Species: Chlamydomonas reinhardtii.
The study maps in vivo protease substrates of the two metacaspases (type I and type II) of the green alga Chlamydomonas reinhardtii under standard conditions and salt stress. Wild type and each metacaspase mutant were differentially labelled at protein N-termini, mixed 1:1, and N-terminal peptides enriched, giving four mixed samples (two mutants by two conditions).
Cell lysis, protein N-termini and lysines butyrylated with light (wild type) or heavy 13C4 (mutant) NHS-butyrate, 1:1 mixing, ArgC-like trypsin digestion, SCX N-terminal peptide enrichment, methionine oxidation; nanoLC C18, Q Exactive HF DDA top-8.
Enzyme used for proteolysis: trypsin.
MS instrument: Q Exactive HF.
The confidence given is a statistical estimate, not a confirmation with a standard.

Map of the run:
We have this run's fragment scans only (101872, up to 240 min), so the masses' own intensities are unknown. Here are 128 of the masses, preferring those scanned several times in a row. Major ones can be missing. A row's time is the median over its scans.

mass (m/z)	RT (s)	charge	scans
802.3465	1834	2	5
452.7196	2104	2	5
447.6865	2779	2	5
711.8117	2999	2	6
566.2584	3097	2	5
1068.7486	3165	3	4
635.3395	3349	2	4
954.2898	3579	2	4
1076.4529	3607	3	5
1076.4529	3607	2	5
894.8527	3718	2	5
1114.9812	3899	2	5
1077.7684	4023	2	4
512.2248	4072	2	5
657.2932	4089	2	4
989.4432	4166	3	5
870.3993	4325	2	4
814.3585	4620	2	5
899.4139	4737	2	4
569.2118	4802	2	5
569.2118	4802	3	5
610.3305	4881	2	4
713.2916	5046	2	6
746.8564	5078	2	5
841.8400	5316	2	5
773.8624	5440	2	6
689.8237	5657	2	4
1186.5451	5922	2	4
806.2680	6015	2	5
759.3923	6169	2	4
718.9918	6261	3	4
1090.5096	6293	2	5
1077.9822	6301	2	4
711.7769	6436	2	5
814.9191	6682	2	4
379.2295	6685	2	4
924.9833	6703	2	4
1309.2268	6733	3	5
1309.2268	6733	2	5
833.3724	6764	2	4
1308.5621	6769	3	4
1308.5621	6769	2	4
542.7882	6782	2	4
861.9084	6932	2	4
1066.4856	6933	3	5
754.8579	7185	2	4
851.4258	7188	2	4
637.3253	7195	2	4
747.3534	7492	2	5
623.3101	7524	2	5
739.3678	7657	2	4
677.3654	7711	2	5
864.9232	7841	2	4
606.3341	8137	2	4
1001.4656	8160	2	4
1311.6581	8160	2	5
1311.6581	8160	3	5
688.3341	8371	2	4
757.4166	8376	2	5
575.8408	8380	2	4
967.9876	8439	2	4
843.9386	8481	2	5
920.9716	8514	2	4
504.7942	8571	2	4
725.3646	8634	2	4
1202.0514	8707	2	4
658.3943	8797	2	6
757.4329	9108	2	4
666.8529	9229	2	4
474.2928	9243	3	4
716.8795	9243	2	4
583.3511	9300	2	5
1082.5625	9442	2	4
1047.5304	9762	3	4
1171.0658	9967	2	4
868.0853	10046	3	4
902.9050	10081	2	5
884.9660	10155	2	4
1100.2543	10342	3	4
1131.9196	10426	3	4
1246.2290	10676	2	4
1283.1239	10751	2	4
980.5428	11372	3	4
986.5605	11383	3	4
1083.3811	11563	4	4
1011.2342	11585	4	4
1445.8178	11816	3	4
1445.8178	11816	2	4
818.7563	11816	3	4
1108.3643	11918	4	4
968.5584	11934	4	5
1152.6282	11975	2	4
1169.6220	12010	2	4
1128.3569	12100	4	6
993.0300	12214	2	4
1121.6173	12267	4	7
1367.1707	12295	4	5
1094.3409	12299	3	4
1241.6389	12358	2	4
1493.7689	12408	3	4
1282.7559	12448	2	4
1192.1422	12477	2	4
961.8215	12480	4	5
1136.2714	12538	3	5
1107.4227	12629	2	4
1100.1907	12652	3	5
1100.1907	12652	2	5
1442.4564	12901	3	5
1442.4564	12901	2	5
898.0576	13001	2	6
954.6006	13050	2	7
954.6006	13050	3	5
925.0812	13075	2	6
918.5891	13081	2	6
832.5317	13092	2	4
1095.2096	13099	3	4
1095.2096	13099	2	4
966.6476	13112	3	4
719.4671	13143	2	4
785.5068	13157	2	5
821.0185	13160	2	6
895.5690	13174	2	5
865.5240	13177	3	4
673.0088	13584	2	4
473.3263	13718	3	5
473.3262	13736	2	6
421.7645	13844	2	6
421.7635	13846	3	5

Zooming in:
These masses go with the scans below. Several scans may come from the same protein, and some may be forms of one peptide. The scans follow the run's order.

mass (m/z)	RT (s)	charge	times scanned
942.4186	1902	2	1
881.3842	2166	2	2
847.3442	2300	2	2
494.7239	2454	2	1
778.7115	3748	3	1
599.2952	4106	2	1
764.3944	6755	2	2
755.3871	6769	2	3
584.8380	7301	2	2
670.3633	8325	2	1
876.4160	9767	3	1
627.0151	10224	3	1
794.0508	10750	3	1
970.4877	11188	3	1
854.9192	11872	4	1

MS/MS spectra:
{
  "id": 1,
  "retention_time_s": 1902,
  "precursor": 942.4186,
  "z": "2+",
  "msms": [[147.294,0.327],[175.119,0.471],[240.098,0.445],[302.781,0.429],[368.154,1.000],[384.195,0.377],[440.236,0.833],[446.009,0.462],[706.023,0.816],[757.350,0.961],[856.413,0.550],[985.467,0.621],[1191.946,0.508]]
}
What each peak is: 175.119 [y1], 240.098 [b2], 368.154 [b3], 440.236 [y4], 757.350 [y7], 856.413 [y8], 985.467 [y9]
Best match: [Gln->pyro-Glu]-QQQQQQM[Oxidation]EVSTEGAHR
Conf.: probable
Close rivals: none in contention
Protein: Uncharacterized protein (CHLRE_06g252850v5, A0A2K3DM22)

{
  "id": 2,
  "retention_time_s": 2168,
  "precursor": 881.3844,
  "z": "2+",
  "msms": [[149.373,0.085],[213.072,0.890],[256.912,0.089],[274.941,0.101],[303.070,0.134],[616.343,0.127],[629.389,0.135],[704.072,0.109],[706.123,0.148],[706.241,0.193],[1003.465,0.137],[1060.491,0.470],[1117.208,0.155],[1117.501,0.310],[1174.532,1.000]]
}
What each peak is: 616.343 [y6], 1003.465 [y11], 1060.491 [y12], 1174.532 [y14]
Best match: TDAGGGEGGGGGGSEGDAVVR
Conf.: uncertain
Close rivals: none in contention
Protein: TIR domain-containing protein (CHLRE_06g278186v5, A0A2K3DP27), if the peptide is right

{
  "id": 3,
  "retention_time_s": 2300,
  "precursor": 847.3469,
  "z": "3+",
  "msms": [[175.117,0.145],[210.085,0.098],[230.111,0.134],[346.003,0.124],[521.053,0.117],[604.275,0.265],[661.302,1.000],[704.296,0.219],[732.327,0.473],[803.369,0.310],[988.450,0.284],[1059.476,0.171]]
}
What each peak is: 175.117 [y1], 230.111 [b3], 604.275 [y8], 661.302 [y9], 732.327 [y10], 803.369 [y11], 988.450 [y14], 1059.476 [y15]
Best match: SAAASDAGGGDDM[Oxidation]AESAAGGAAAGGGGGGGSR with an M+1 precursor
Conf.: probable
Close rivals: none in contention
Protein: GRIP domain-containing protein (CHLRE_05g236050v5, A0A2K3DSS4)

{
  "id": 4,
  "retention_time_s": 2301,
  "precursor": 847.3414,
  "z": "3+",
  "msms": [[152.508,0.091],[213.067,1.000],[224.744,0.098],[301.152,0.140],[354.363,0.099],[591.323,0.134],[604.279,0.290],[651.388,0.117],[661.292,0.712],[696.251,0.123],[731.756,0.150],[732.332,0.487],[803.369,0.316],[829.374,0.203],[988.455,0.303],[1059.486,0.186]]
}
What each peak is: 301.152 [b4], 604.279 [y8], 661.292 [y9], 732.332 [y10], 803.369 [y11], 988.455 [y14], 1059.486 [y15]
Best match: SAAASDAGGGDDM[Oxidation]AESAAGGAAAGGGGGGGSR with an M+1 precursor
Conf.: uncertain
Close rivals: none in contention
Protein: GRIP domain-containing protein (CHLRE_05g236050v5, A0A2K3DSS4), if the peptide is right

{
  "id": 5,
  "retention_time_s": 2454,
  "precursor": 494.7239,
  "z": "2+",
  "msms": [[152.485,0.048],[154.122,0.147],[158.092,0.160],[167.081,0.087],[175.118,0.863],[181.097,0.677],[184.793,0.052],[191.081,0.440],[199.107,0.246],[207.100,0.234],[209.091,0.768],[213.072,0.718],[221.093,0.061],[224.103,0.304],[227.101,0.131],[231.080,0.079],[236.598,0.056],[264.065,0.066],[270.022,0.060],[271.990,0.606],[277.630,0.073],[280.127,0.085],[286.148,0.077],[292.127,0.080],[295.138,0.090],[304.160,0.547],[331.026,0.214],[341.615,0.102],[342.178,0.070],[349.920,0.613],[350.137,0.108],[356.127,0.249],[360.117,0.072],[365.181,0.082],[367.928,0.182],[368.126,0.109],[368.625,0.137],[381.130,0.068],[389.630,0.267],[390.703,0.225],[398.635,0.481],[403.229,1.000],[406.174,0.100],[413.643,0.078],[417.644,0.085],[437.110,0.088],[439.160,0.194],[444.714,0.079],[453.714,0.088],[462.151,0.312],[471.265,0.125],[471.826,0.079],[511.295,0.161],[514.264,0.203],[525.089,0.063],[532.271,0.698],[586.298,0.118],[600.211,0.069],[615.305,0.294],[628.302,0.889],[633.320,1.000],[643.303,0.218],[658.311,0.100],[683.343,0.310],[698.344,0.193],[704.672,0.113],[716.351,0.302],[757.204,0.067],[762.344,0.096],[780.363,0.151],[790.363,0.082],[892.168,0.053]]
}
What each peak is: 158.092 [y1-NH3], 175.118 [y1], 181.097 [a2], 191.081 [b2-H2O], 209.091 [b2], 286.148 [y2-H2O], 292.127 [b3-CH4SO], 304.160 [y2], 356.127 [b3], 403.229 [y3], 439.160 [b4-H2O], 514.264 [y4-H2O], 532.271 [y4], 615.305 [y5-H2O], 633.320 [y5], 716.351 [y6-CH4SO], 762.344 [y6-H2O]
Best match: [Gln->pyro-Glu]-QPM[Oxidation]TEVER
Conf.: secure
Close rivals: none in contention
Protein: Trichohyalin-plectin-homology domain-containing protein (CHLRE_02g073500v5, A0A2K3DZY8)

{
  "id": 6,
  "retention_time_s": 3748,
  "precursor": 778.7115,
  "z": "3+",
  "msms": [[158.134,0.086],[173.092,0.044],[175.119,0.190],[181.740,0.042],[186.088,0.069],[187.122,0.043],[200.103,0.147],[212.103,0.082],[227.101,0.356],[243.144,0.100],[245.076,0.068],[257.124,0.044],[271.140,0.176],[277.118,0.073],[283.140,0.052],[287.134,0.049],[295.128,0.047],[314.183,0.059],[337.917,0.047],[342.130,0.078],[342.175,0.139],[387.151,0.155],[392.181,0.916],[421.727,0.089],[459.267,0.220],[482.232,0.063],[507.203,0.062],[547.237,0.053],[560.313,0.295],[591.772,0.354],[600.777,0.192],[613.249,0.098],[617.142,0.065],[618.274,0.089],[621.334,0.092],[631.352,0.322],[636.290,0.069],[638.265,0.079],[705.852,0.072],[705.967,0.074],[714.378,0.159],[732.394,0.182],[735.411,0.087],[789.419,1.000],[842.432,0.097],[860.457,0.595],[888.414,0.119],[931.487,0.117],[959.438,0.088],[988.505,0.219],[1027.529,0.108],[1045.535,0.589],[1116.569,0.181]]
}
What each peak is: 173.092 [internal TA], 175.119 [y1], 186.088 [internal AGG], 200.103 [b3], 243.144 [a4], 257.124 [internal GAAG], 271.140 [b4], 287.134 [internal TAGG], 314.183 [a5], 342.175 [b5], 421.727 [y10-H2O²⁺], 459.267 [y5], 482.232 [b7-H2O], 560.313 [y6], 631.352 [y7], 714.378 [y8-H2O], 732.394 [y8], 789.419 [y9], 860.457 [y10], 888.414 [b11], 931.487 [y11], 959.438 [b12], 988.505 [y12], 1027.529 [y13-H2O], 1045.535 [y13], 1116.569 [y14]
Best match: AAGAAGTTSEAAGTTAGGAAGTATGGAVR
Conf.: secure
Close rivals: none in contention
Protein: SNF2 super family (CHLRE_09g390000v5, A0A2K3DDK3)

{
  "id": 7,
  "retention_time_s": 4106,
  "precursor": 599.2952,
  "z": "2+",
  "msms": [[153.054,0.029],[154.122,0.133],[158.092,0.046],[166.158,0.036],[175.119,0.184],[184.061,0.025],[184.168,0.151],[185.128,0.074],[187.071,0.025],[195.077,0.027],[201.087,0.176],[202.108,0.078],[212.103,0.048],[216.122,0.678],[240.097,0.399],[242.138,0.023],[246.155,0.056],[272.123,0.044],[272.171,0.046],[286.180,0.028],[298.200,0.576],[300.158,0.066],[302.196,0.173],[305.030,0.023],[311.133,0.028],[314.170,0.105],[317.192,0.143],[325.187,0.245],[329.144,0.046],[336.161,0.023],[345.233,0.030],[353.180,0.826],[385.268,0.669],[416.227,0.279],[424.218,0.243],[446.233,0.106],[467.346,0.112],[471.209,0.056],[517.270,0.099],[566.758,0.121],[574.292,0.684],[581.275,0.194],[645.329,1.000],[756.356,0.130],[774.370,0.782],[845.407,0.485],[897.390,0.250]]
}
What each peak is: 158.092 [y1-NH3], 175.119 [y1], 185.128 [internal LA], 201.087 [internal AE], 212.103 [a2], 240.097 [b2], 246.155 [y2], 272.123 [internal AEA], 314.170 [internal LAE], 317.192 [y3], 325.187 [a3], 329.144 [internal AEAG], 353.180 [b3], 424.218 [b4], 446.233 [y4], 517.270 [y5], 574.292 [y6], 645.329 [y7], 756.356 [y8-H2O], 774.370 [y8], 845.407 [y9]
Best match: [Gln->pyro-Glu]-QQLAEAGAEAAR
Conf.: secure
Close rivals: none in contention
Protein: GRIP domain-containing protein (CHLRE_05g236050v5, A0A2K3DSS4)

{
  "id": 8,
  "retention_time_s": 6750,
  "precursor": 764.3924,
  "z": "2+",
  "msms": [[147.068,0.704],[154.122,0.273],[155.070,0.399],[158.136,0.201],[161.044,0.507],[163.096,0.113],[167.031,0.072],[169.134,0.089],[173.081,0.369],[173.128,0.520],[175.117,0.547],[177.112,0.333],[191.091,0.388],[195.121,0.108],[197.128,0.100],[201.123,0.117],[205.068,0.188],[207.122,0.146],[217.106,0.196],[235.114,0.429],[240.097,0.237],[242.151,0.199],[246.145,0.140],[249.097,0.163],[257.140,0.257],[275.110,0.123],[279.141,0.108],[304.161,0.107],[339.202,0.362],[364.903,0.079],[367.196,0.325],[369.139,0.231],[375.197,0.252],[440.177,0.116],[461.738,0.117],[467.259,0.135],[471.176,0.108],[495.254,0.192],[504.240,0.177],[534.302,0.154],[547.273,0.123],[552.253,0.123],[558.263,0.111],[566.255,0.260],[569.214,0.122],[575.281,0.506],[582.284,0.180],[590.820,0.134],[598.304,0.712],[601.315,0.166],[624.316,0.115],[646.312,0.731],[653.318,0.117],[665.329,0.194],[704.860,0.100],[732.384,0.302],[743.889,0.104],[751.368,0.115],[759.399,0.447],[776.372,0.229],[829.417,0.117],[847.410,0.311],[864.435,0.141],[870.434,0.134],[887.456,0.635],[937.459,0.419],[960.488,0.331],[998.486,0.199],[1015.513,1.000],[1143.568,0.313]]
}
What each peak is: 175.117 [y1], 304.161 [y2], 367.196 [b4-H2O], 375.197 [y3], 495.254 [b5-H2O], 504.240 [y4], 575.281 [y5], 646.312 [y6], 751.368 [b7-H2O], 759.399 [y7], 870.434 [y8-NH3], 887.456 [y8], 998.486 [y9-NH3], 1015.513 [y9], 1143.568 [y10]
Best match: Q[Deamidated]AALQQQLAAEAER
Conf.: favoured
Close rivals: QAALQQQLAAEAER with an M+1 precursor (outside chance)
Either deamidation, or the instrument picked a heavier isotope.
Protein: GRIP domain-containing protein (CHLRE_05g236050v5, A0A2K3DSS4)

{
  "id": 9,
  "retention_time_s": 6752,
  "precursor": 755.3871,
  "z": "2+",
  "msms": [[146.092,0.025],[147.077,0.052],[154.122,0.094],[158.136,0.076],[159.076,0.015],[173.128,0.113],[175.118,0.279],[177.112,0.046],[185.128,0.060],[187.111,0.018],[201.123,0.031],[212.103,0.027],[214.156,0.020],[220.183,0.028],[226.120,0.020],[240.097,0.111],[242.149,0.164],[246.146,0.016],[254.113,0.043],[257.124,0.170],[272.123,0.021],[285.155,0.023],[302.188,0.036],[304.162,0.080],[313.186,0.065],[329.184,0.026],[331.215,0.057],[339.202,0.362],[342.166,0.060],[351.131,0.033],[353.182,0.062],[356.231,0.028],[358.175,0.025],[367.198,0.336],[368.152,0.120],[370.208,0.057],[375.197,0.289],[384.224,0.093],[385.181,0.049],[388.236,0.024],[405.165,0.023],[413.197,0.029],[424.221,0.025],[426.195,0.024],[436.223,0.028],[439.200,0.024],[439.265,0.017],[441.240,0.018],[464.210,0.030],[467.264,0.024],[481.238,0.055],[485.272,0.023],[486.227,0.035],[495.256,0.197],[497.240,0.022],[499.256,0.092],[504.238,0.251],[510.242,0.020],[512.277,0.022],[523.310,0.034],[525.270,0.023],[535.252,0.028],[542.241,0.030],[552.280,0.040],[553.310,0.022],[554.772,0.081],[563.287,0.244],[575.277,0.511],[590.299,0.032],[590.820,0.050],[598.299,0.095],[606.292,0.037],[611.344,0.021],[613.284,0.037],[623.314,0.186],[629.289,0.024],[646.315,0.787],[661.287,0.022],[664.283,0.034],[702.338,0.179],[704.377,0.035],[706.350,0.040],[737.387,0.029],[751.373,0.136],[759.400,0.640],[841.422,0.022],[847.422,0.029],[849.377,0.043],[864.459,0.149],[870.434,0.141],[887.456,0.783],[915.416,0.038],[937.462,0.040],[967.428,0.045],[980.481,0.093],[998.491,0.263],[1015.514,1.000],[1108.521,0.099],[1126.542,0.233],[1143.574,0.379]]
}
What each peak is: 175.118 [y1], 185.128 [internal AL], 214.156 [internal LQ-CO], 226.120 [a3], 242.149 [internal LQ], 254.113 [b3], 257.124 [internal QQ], 272.123 [internal AAE], 304.162 [y2], 313.186 [internal ALQ], 339.202 [a4], 358.175 [y3-NH3], 367.198 [b4], 370.208 [internal LQQ], 375.197 [y3], 384.224 [internal AALQ], 385.181 [internal QQQ], 467.264 [a5], 486.227 [y4-H2O], 495.256 [b5], 499.256 [y9-H2O²⁺], 504.238 [y4], 563.287 [y10-H2O²⁺], 575.277 [y5], 606.292 [b6-NH3], 623.314 [b6], 629.289 [y6-NH3], 646.315 [y6], 751.373 [b7], 759.400 [y7], 847.422 [b8-NH3], 864.459 [b8], 870.434 [y8-NH3], 887.456 [y8], 998.491 [y9-NH3], 1015.514 [y9], 1126.542 [y10-NH3], 1143.574 [y10]
Best match: [Gln->pyro-Glu]-QAALQQQLAAEAER
Conf.: secure
Close rivals: none in contention
Protein: GRIP domain-containing protein (CHLRE_05g236050v5, A0A2K3DSS4)

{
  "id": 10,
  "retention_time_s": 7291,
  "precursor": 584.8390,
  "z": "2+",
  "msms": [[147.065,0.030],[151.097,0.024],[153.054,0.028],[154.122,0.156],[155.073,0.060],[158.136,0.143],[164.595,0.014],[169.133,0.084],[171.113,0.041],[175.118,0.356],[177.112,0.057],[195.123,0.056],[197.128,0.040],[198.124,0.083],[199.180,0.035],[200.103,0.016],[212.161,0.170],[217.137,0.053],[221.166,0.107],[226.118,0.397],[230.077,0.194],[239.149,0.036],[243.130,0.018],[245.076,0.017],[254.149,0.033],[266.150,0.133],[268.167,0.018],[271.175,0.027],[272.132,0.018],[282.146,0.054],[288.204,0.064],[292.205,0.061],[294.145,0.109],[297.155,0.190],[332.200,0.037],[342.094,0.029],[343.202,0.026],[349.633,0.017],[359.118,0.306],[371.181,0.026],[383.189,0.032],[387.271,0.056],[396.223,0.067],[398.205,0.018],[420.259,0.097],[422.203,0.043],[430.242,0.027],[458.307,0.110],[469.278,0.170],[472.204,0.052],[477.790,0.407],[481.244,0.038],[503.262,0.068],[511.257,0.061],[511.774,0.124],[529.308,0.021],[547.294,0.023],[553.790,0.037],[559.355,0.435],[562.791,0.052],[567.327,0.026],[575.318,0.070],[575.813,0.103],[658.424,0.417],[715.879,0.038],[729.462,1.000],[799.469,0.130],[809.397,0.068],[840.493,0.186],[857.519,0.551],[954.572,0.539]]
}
What each peak is: 171.113 [internal AV], 175.118 [y1], 198.124 [internal PQ-CO], 200.103 [internal QA], 226.118 [internal PQ], 271.175 [y2-NH3], 288.204 [y2], 294.145 [b3-H2O], 297.155 [internal PQA], 387.271 [y3], 396.223 [internal PQAV], 398.205 [internal TPQA], 420.259 [y8-H2O²⁺], 422.203 [b4-H2O], 458.307 [y4], 469.278 [y9-NH3²⁺], 477.790 [y9²⁺], 559.355 [y5], 658.424 [y6], 729.462 [y7], 840.493 [y8-NH3], 857.519 [y8], 954.572 [y9]
Best match: [Acetyl]-ATPQAVTAVIR
Conf.: secure
Close rivals: none in contention
Protein: Proteasome inhibitor PI31 subunit (CHLRE_07g331000v5, A0A2K3DJV5)

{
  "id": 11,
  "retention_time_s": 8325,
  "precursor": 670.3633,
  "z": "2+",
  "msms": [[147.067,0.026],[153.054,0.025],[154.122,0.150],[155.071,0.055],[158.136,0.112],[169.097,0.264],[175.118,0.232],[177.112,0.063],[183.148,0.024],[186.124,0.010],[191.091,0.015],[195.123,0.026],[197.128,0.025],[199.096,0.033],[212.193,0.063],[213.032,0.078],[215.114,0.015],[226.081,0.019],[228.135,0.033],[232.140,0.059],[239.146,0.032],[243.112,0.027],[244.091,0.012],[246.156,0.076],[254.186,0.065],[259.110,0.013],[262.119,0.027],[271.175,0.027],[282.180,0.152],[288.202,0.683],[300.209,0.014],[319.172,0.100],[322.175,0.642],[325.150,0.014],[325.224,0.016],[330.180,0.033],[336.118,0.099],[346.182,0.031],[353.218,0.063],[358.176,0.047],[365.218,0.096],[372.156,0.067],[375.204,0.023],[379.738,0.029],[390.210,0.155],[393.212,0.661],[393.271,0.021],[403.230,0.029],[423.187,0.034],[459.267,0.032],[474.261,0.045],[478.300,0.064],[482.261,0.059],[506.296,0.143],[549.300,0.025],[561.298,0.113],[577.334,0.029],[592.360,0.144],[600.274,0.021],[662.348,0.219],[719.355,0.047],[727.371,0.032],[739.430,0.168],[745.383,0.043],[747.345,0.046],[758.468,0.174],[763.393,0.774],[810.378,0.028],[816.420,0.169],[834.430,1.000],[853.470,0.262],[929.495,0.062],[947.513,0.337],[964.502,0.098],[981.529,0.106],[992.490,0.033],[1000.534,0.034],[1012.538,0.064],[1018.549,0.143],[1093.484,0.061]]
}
What each peak is: 169.097 [internal PA], 175.118 [y1], 197.128 [a2], 271.175 [y2-NH3], 282.180 [internal LPA], 288.202 [y2], 322.175 [b3], 353.218 [internal PALA], 365.218 [a4], 375.204 [b4-H2O], 393.212 [b4], 403.230 [y3], 478.300 [a5], 506.296 [b5], 549.300 [y11-H2O²⁺], 561.298 [y5], 577.334 [b6], 662.348 [y6], 745.383 [y7-H2O], 763.393 [y7], 816.420 [y8-H2O], 834.430 [y8], 929.495 [y9-H2O], 947.513 [y9], 1000.534 [y10-H2O], 1018.549 [y10]
Best match: [Gln->pyro-Glu]-QLPALATTSADIR
Conf.: secure
Close rivals: none in contention
Protein: Uncharacterized protein (CHLRE_06g256400v5, A0A2K3DME3)

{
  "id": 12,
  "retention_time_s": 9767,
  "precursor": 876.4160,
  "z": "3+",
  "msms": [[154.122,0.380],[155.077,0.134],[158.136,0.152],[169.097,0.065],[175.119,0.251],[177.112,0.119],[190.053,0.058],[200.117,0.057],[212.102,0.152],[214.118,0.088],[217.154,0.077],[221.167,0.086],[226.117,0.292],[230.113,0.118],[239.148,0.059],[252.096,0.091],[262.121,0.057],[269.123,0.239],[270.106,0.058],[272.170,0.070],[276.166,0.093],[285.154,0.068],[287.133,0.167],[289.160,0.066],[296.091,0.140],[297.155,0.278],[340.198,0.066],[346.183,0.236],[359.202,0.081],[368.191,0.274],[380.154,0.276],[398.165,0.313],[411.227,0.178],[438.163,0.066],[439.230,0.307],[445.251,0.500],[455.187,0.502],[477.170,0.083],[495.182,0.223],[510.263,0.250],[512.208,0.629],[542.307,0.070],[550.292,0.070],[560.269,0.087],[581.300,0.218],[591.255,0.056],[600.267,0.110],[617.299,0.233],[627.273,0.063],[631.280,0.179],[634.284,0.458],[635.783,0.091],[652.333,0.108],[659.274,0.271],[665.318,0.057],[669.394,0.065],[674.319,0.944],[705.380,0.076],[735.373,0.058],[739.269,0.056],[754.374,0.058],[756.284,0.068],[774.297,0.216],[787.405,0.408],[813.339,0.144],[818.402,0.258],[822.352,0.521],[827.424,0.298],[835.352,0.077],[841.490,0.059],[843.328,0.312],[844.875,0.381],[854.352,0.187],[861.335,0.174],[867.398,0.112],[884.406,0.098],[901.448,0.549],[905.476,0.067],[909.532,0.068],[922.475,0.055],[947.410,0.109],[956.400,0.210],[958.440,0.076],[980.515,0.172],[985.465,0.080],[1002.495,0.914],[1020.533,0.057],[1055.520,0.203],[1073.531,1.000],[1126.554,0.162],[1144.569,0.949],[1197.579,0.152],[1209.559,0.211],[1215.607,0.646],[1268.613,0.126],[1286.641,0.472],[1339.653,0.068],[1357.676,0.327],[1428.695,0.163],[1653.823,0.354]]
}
What each peak is: 175.119 [y1], 212.102 [internal TQ-H2O], 214.118 [internal AAA], 226.117 [internal PGA], 230.113 [internal TQ], 252.096 [b3-H2O], 269.123 [internal GTQ-H2O], 270.106 [b3], 285.154 [internal NLG], 287.133 [internal GTQ], 289.160 [y2], 297.155 [internal PGAA], 346.183 [y3], 368.191 [internal PGAAA], 380.154 [b4-H2O], 398.165 [b4], 438.163 [b5-NH3], 439.230 [internal PGAAAA], 445.251 [y4], 455.187 [b5], 495.182 [b6-NH3], 512.208 [b6], 560.269 [y5], 600.267 [y6-NH3], 617.299 [y6], 631.280 [a7], 659.274 [b7], 674.319 [y7], 756.284 [b8-H2O], 774.297 [b8], 787.405 [y8], 818.402 [y19-H2O²⁺], 827.424 [y19²⁺], 843.328 [b9-H2O], 861.335 [b9], 901.448 [y9], 956.400 [b10-H2O], 985.465 [y10-NH3], 1002.495 [y10], 1055.520 [y11-H2O], 1073.531 [y11], 1126.554 [y12-H2O], 1144.569 [y12], 1197.579 [y13-H2O], 1215.607 [y13], 1268.613 [y14-H2O], 1286.641 [y14], 1339.653 [y15-H2O], 1357.676 [y15], 1428.695 [y16], 1653.823 [y19]
Best match: [Gln->pyro-Glu]-QGTQGGFDSLPGAAAAAAATNLGGDVGNR
Conf.: secure
Close rivals: none in contention
Protein: Uncharacterized protein (CHLRE_12g509850v5, A0A2K3D2M4)

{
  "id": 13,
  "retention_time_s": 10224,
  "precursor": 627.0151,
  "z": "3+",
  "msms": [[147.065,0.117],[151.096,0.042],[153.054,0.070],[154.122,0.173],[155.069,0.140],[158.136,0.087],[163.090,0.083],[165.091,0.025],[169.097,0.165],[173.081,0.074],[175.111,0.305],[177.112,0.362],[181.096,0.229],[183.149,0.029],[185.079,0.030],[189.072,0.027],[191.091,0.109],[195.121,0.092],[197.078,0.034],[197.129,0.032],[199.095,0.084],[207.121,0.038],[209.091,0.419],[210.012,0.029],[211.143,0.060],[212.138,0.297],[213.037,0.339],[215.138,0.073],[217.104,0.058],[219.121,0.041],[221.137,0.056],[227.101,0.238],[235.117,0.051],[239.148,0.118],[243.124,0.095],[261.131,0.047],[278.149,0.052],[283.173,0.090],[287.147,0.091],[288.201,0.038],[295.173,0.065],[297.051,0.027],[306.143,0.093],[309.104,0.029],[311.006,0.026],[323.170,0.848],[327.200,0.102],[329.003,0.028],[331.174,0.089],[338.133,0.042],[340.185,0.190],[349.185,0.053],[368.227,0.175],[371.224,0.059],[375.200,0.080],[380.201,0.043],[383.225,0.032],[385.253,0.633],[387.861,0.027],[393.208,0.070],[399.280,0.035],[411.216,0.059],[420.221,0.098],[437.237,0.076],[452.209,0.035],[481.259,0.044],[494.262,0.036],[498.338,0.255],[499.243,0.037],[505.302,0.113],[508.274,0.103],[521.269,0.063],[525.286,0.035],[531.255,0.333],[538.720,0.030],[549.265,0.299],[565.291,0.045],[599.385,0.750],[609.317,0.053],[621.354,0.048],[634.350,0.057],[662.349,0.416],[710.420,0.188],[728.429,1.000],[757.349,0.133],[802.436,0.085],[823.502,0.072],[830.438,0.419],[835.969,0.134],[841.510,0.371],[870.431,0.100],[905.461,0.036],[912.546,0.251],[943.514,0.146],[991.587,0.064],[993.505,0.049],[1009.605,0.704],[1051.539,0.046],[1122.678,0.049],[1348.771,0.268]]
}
What each peak is: 169.097 [internal PA], 181.096 [a2], 183.149 [internal LP-CO], 197.129 [internal TL-H2O], 209.091 [b2], 211.143 [internal LP], 215.138 [internal TL], 227.101 [internal PE], 278.149 [a3], 288.201 [y2], 306.143 [b3], 323.170 [internal PPQ], 340.185 [internal PEL], 368.227 [y3-NH3], 385.253 [y3], 420.221 [internal PPPQ], 437.237 [internal PELP], 452.209 [internal PQPE], 498.338 [y4], 505.302 [y9²⁺], 508.274 [internal PELPA], 531.255 [b5], 549.265 [internal PPQPE], 565.291 [internal PQPEL], 599.385 [y5], 621.354 [internal PELPAI], 662.349 [internal PPQPEL], 710.420 [y6-H2O], 728.429 [y6], 757.349 [b7], 823.502 [y7-H2O], 835.969 [y15²⁺], 841.510 [y7], 870.431 [b8], 912.546 [y8], 991.587 [y9-H2O], 1009.605 [y9], 1122.678 [y10], 1348.771 [y12]
Best match: [Gln->pyro-Glu]-QPPPQPELPAIETLPLR
Conf.: secure
Close rivals: none in contention
Protein: Central pair complex 1 (CPC1, Q6J4H1)

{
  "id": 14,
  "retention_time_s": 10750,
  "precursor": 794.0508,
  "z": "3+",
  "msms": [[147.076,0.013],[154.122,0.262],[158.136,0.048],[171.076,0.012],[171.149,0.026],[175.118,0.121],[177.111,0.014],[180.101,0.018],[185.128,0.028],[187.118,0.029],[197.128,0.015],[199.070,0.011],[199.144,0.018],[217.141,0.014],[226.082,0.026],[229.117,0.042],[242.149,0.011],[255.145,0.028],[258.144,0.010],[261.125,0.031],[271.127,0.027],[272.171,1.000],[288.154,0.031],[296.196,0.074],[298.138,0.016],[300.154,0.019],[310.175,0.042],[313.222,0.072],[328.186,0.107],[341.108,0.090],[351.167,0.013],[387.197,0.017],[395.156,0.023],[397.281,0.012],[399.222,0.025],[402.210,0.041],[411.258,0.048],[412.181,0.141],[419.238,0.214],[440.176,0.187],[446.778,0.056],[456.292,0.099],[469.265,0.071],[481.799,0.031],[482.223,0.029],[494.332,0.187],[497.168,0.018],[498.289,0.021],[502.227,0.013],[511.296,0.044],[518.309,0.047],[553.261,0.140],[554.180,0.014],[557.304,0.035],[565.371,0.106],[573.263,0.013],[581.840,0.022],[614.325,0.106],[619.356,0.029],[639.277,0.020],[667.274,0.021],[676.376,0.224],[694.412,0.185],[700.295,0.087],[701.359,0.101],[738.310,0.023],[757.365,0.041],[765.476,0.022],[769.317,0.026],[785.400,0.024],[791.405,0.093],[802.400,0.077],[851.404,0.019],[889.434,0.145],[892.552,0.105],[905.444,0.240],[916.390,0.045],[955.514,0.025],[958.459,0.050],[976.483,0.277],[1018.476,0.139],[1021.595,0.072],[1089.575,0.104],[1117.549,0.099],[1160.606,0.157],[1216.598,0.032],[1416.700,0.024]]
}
What each peak is: 175.118 [y1], 226.082 [b2-NH3], 242.149 [internal GIA], 258.144 [internal GTV], 328.186 [internal DVL], 341.108 [b3-NH3], 387.197 [y7-H2O²⁺], 402.210 [y3-NH3], 419.238 [y3], 440.176 [b4-NH3], 518.309 [y4], 553.261 [b5-NH3], 619.356 [y5], 676.376 [y6], 791.405 [y7], 905.444 [y8], 976.483 [y9], 1089.575 [y10], 1117.549 [y21-H2O²⁺], 1160.606 [y11]
Best match: QNDVLMSFDGIAIANDGTVPFR
Conf.: probable
Close rivals: none in contention
Protein: Protease Do-like PDZ domain-containing protein (CHLRE_13g579901v5, A0A2K3D0A8)

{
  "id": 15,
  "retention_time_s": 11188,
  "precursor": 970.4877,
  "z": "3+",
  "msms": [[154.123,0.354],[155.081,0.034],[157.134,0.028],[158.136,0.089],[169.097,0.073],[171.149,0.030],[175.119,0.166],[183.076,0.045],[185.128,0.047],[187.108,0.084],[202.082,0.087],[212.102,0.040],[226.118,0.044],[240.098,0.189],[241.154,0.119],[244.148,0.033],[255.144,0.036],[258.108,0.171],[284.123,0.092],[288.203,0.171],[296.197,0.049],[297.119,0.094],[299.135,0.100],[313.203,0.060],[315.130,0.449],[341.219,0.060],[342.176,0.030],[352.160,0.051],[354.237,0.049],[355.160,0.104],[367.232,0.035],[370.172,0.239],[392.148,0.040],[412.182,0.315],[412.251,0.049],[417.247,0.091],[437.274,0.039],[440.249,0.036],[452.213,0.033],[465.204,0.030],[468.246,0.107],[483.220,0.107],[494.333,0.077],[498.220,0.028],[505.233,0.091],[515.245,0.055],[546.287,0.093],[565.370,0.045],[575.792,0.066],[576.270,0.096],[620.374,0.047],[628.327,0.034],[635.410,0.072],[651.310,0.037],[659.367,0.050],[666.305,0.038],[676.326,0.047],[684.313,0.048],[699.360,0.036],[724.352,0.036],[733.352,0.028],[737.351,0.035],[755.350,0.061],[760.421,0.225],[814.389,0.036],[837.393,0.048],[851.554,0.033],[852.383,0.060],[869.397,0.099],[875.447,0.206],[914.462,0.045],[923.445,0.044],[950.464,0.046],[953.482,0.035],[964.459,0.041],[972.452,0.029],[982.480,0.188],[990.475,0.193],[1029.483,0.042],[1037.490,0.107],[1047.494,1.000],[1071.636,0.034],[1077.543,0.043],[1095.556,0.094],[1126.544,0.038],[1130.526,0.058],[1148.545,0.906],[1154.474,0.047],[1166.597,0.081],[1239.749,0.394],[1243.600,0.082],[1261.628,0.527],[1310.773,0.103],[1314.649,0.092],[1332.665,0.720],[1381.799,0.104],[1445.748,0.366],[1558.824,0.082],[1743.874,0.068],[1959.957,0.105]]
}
What each peak is: 155.081 [internal GP], 157.134 [internal AL-CO], 169.097 [internal PA], 175.119 [y1], 183.076 [b2-H2O], 185.128 [internal AL], 202.082 [internal SGG], 212.102 [internal GGP], 226.118 [internal GPA], 240.098 [b3-H2O], 258.108 [b3], 284.123 [internal PAD], 288.203 [y2], 297.119 [b4-H2O], 299.135 [internal SGGP], 315.130 [b4], 341.219 [internal NLL], 355.160 [internal APAD], 412.182 [b5], 417.247 [y3], 452.213 [internal PAPAD], 465.204 [b6-H2O], 468.246 [internal PADAL], 483.220 [b6], 515.245 [y9-H2O²⁺], 546.287 [y4], 651.310 [b8], 659.367 [y5], 760.421 [y6], 875.447 [y7], 950.464 [b11], 990.475 [y8], 1029.483 [y9-H2O], 1037.490 [b12], 1047.494 [y9], 1130.526 [y10-H2O], 1148.545 [y10], 1261.628 [y11], 1314.649 [y12-H2O], 1332.665 [y12], 1445.748 [y13], 1558.824 [y14]
Best match: [Acetyl]-ASGGPAPADALSEANLLALTGDDTLEEIR
Conf.: secure
Close rivals: none in contention
Protein: Flagellar associated protein (CHLRE_09g411250v5, A0A2K3DFL3)

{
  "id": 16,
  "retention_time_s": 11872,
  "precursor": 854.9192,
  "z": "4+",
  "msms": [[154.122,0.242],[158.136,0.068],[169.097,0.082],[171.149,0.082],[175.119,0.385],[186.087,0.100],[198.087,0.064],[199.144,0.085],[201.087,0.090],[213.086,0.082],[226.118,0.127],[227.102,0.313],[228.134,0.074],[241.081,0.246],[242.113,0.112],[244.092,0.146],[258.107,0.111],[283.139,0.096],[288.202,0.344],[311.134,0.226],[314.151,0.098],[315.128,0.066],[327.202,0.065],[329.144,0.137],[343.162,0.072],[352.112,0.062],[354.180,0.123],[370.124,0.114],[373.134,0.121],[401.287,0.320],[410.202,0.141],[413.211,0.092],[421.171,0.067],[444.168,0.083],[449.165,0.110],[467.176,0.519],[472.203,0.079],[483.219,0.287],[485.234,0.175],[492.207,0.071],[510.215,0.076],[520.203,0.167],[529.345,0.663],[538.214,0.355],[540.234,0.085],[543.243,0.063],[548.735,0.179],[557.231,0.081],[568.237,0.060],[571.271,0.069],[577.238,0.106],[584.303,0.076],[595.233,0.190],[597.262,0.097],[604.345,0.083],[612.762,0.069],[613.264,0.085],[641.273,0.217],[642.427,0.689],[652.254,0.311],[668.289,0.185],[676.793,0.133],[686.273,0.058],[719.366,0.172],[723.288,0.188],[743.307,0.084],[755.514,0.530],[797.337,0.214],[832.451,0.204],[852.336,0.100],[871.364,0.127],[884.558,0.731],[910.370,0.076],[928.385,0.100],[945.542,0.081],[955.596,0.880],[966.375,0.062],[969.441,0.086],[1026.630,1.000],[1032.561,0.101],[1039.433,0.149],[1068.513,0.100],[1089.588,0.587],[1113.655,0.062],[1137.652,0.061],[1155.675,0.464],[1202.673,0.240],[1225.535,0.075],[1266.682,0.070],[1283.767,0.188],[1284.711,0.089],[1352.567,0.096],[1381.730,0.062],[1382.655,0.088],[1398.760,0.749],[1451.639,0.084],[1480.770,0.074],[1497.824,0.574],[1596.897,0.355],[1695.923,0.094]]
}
What each peak is: 169.097 [internal PA], 171.149 [internal VV-CO], 175.119 [y1], 186.087 [internal GQ], 199.144 [internal VV], 201.087 [internal AE], 213.086 [a2], 226.118 [internal PAG], 227.102 [internal EP], 228.134 [internal GAV], 241.081 [b2], 244.092 [internal DQ], 258.107 [internal QE], 283.139 [internal PAGG], 288.202 [y2], 311.134 [internal QEA-H2O], 315.128 [internal GGAE], 327.202 [internal GAVV], 329.144 [internal QEA], 343.162 [internal VDQ], 352.112 [b3-H2O], 354.180 [internal PAGGA], 370.124 [b3], 373.134 [internal DQE], 401.287 [y3], 444.168 [internal DQEA], 449.165 [b4-H2O], 467.176 [b4], 472.203 [internal VDQE], 483.219 [internal PAGGAE], 510.215 [a5], 520.203 [b5-H2O], 529.345 [y4], 538.214 [b5], 595.233 [b6], 642.427 [y5], 652.254 [b7], 723.288 [b8], 755.514 [y6], 852.336 [b9], 884.558 [y7], 955.596 [y8], 966.375 [b11], 1026.630 [y9], 1137.652 [y10-H2O], 1155.675 [y10], 1381.730 [y12-NH3], 1398.760 [y12], 1497.824 [y13], 1596.897 [y14]
Best match: [Gln->pyro-Glu]-QEEPAGGAEGGAEGGQGGAGAVVVDQEAAELLQLLR
Conf.: secure
Close rivals: none in contention
Protein: DUF7880 domain-containing protein (CHLRE_16g684150v5, A8IS75)

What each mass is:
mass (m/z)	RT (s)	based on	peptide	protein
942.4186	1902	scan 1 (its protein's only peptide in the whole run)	[Gln->pyro-Glu]-QQQQQQM[Oxidation]EVSTEGAHR	Uncharacterized protein (A0A2K3DM22) (rests on one peptide)
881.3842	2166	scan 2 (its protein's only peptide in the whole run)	TDAGGGEGGGGGGSEGDAVVR (uncertain)	TIR domain-containing protein (A0A2K3DP27), if the peptide is right (rests on one peptide)
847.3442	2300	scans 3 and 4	SAAASDAGGGDDM[Oxidation]AESAAGGAAAGGGGGGGSR with an M+1 precursor	GRIP domain-containing protein (A0A2K3DSS4)
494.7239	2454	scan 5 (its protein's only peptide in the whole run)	[Gln->pyro-Glu]-QPM[Oxidation]TEVER	Trichohyalin-plectin-homology domain-containing protein (A0A2K3DZY8) (rests on one peptide)
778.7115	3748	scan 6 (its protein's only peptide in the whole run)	AAGAAGTTSEAAGTTAGGAAGTATGGAVR	SNF2 super family (A0A2K3DDK3) (rests on one peptide)
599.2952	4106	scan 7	[Gln->pyro-Glu]-QQLAEAGAEAAR	GRIP domain-containing protein (A0A2K3DSS4)
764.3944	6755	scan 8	Q[Deamidated]AALQQQLAAEAER (uncertain)	GRIP domain-containing protein (A0A2K3DSS4)
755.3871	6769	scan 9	[Gln->pyro-Glu]-QAALQQQLAAEAER	GRIP domain-containing protein (A0A2K3DSS4)
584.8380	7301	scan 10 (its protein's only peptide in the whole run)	[Acetyl]-ATPQAVTAVIR	Proteasome inhibitor PI31 subunit (A0A2K3DJV5) (rests on one peptide)
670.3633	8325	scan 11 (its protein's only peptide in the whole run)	[Gln->pyro-Glu]-QLPALATTSADIR	Uncharacterized protein (A0A2K3DME3) (rests on one peptide)
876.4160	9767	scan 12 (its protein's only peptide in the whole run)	[Gln->pyro-Glu]-QGTQGGFDSLPGAAAAAAATNLGGDVGNR	Uncharacterized protein (A0A2K3D2M4) (rests on one peptide)
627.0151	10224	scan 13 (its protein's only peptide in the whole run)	[Gln->pyro-Glu]-QPPPQPELPAIETLPLR	CPC1 (rests on one peptide)
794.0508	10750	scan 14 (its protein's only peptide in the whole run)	QNDVLMSFDGIAIANDGTVPFR	Protease Do-like PDZ domain-containing protein (A0A2K3D0A8) (rests on one peptide)
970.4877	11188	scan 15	[Acetyl]-ASGGPAPADALSEANLLALTGDDTLEEIR	Flagellar associated protein (A0A2K3DFL3)
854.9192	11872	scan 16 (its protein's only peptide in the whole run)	[Gln->pyro-Glu]-QEEPAGGAEGGAEGGQGGAGAVVVDQEAAELLQLLR	DUF7880 domain-containing protein (A8IS75) (rests on one peptide)

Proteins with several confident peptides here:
- Scans 3, 7, 8 and 9: 3 peptides of GRIP domain-containing protein (CHLRE_05g236050v5, A0A2K3DSS4). These scans cover residues 1889-1902, 2756-2767 and 4606-4637 of its 4754 residues. Scan 4 may belong here too.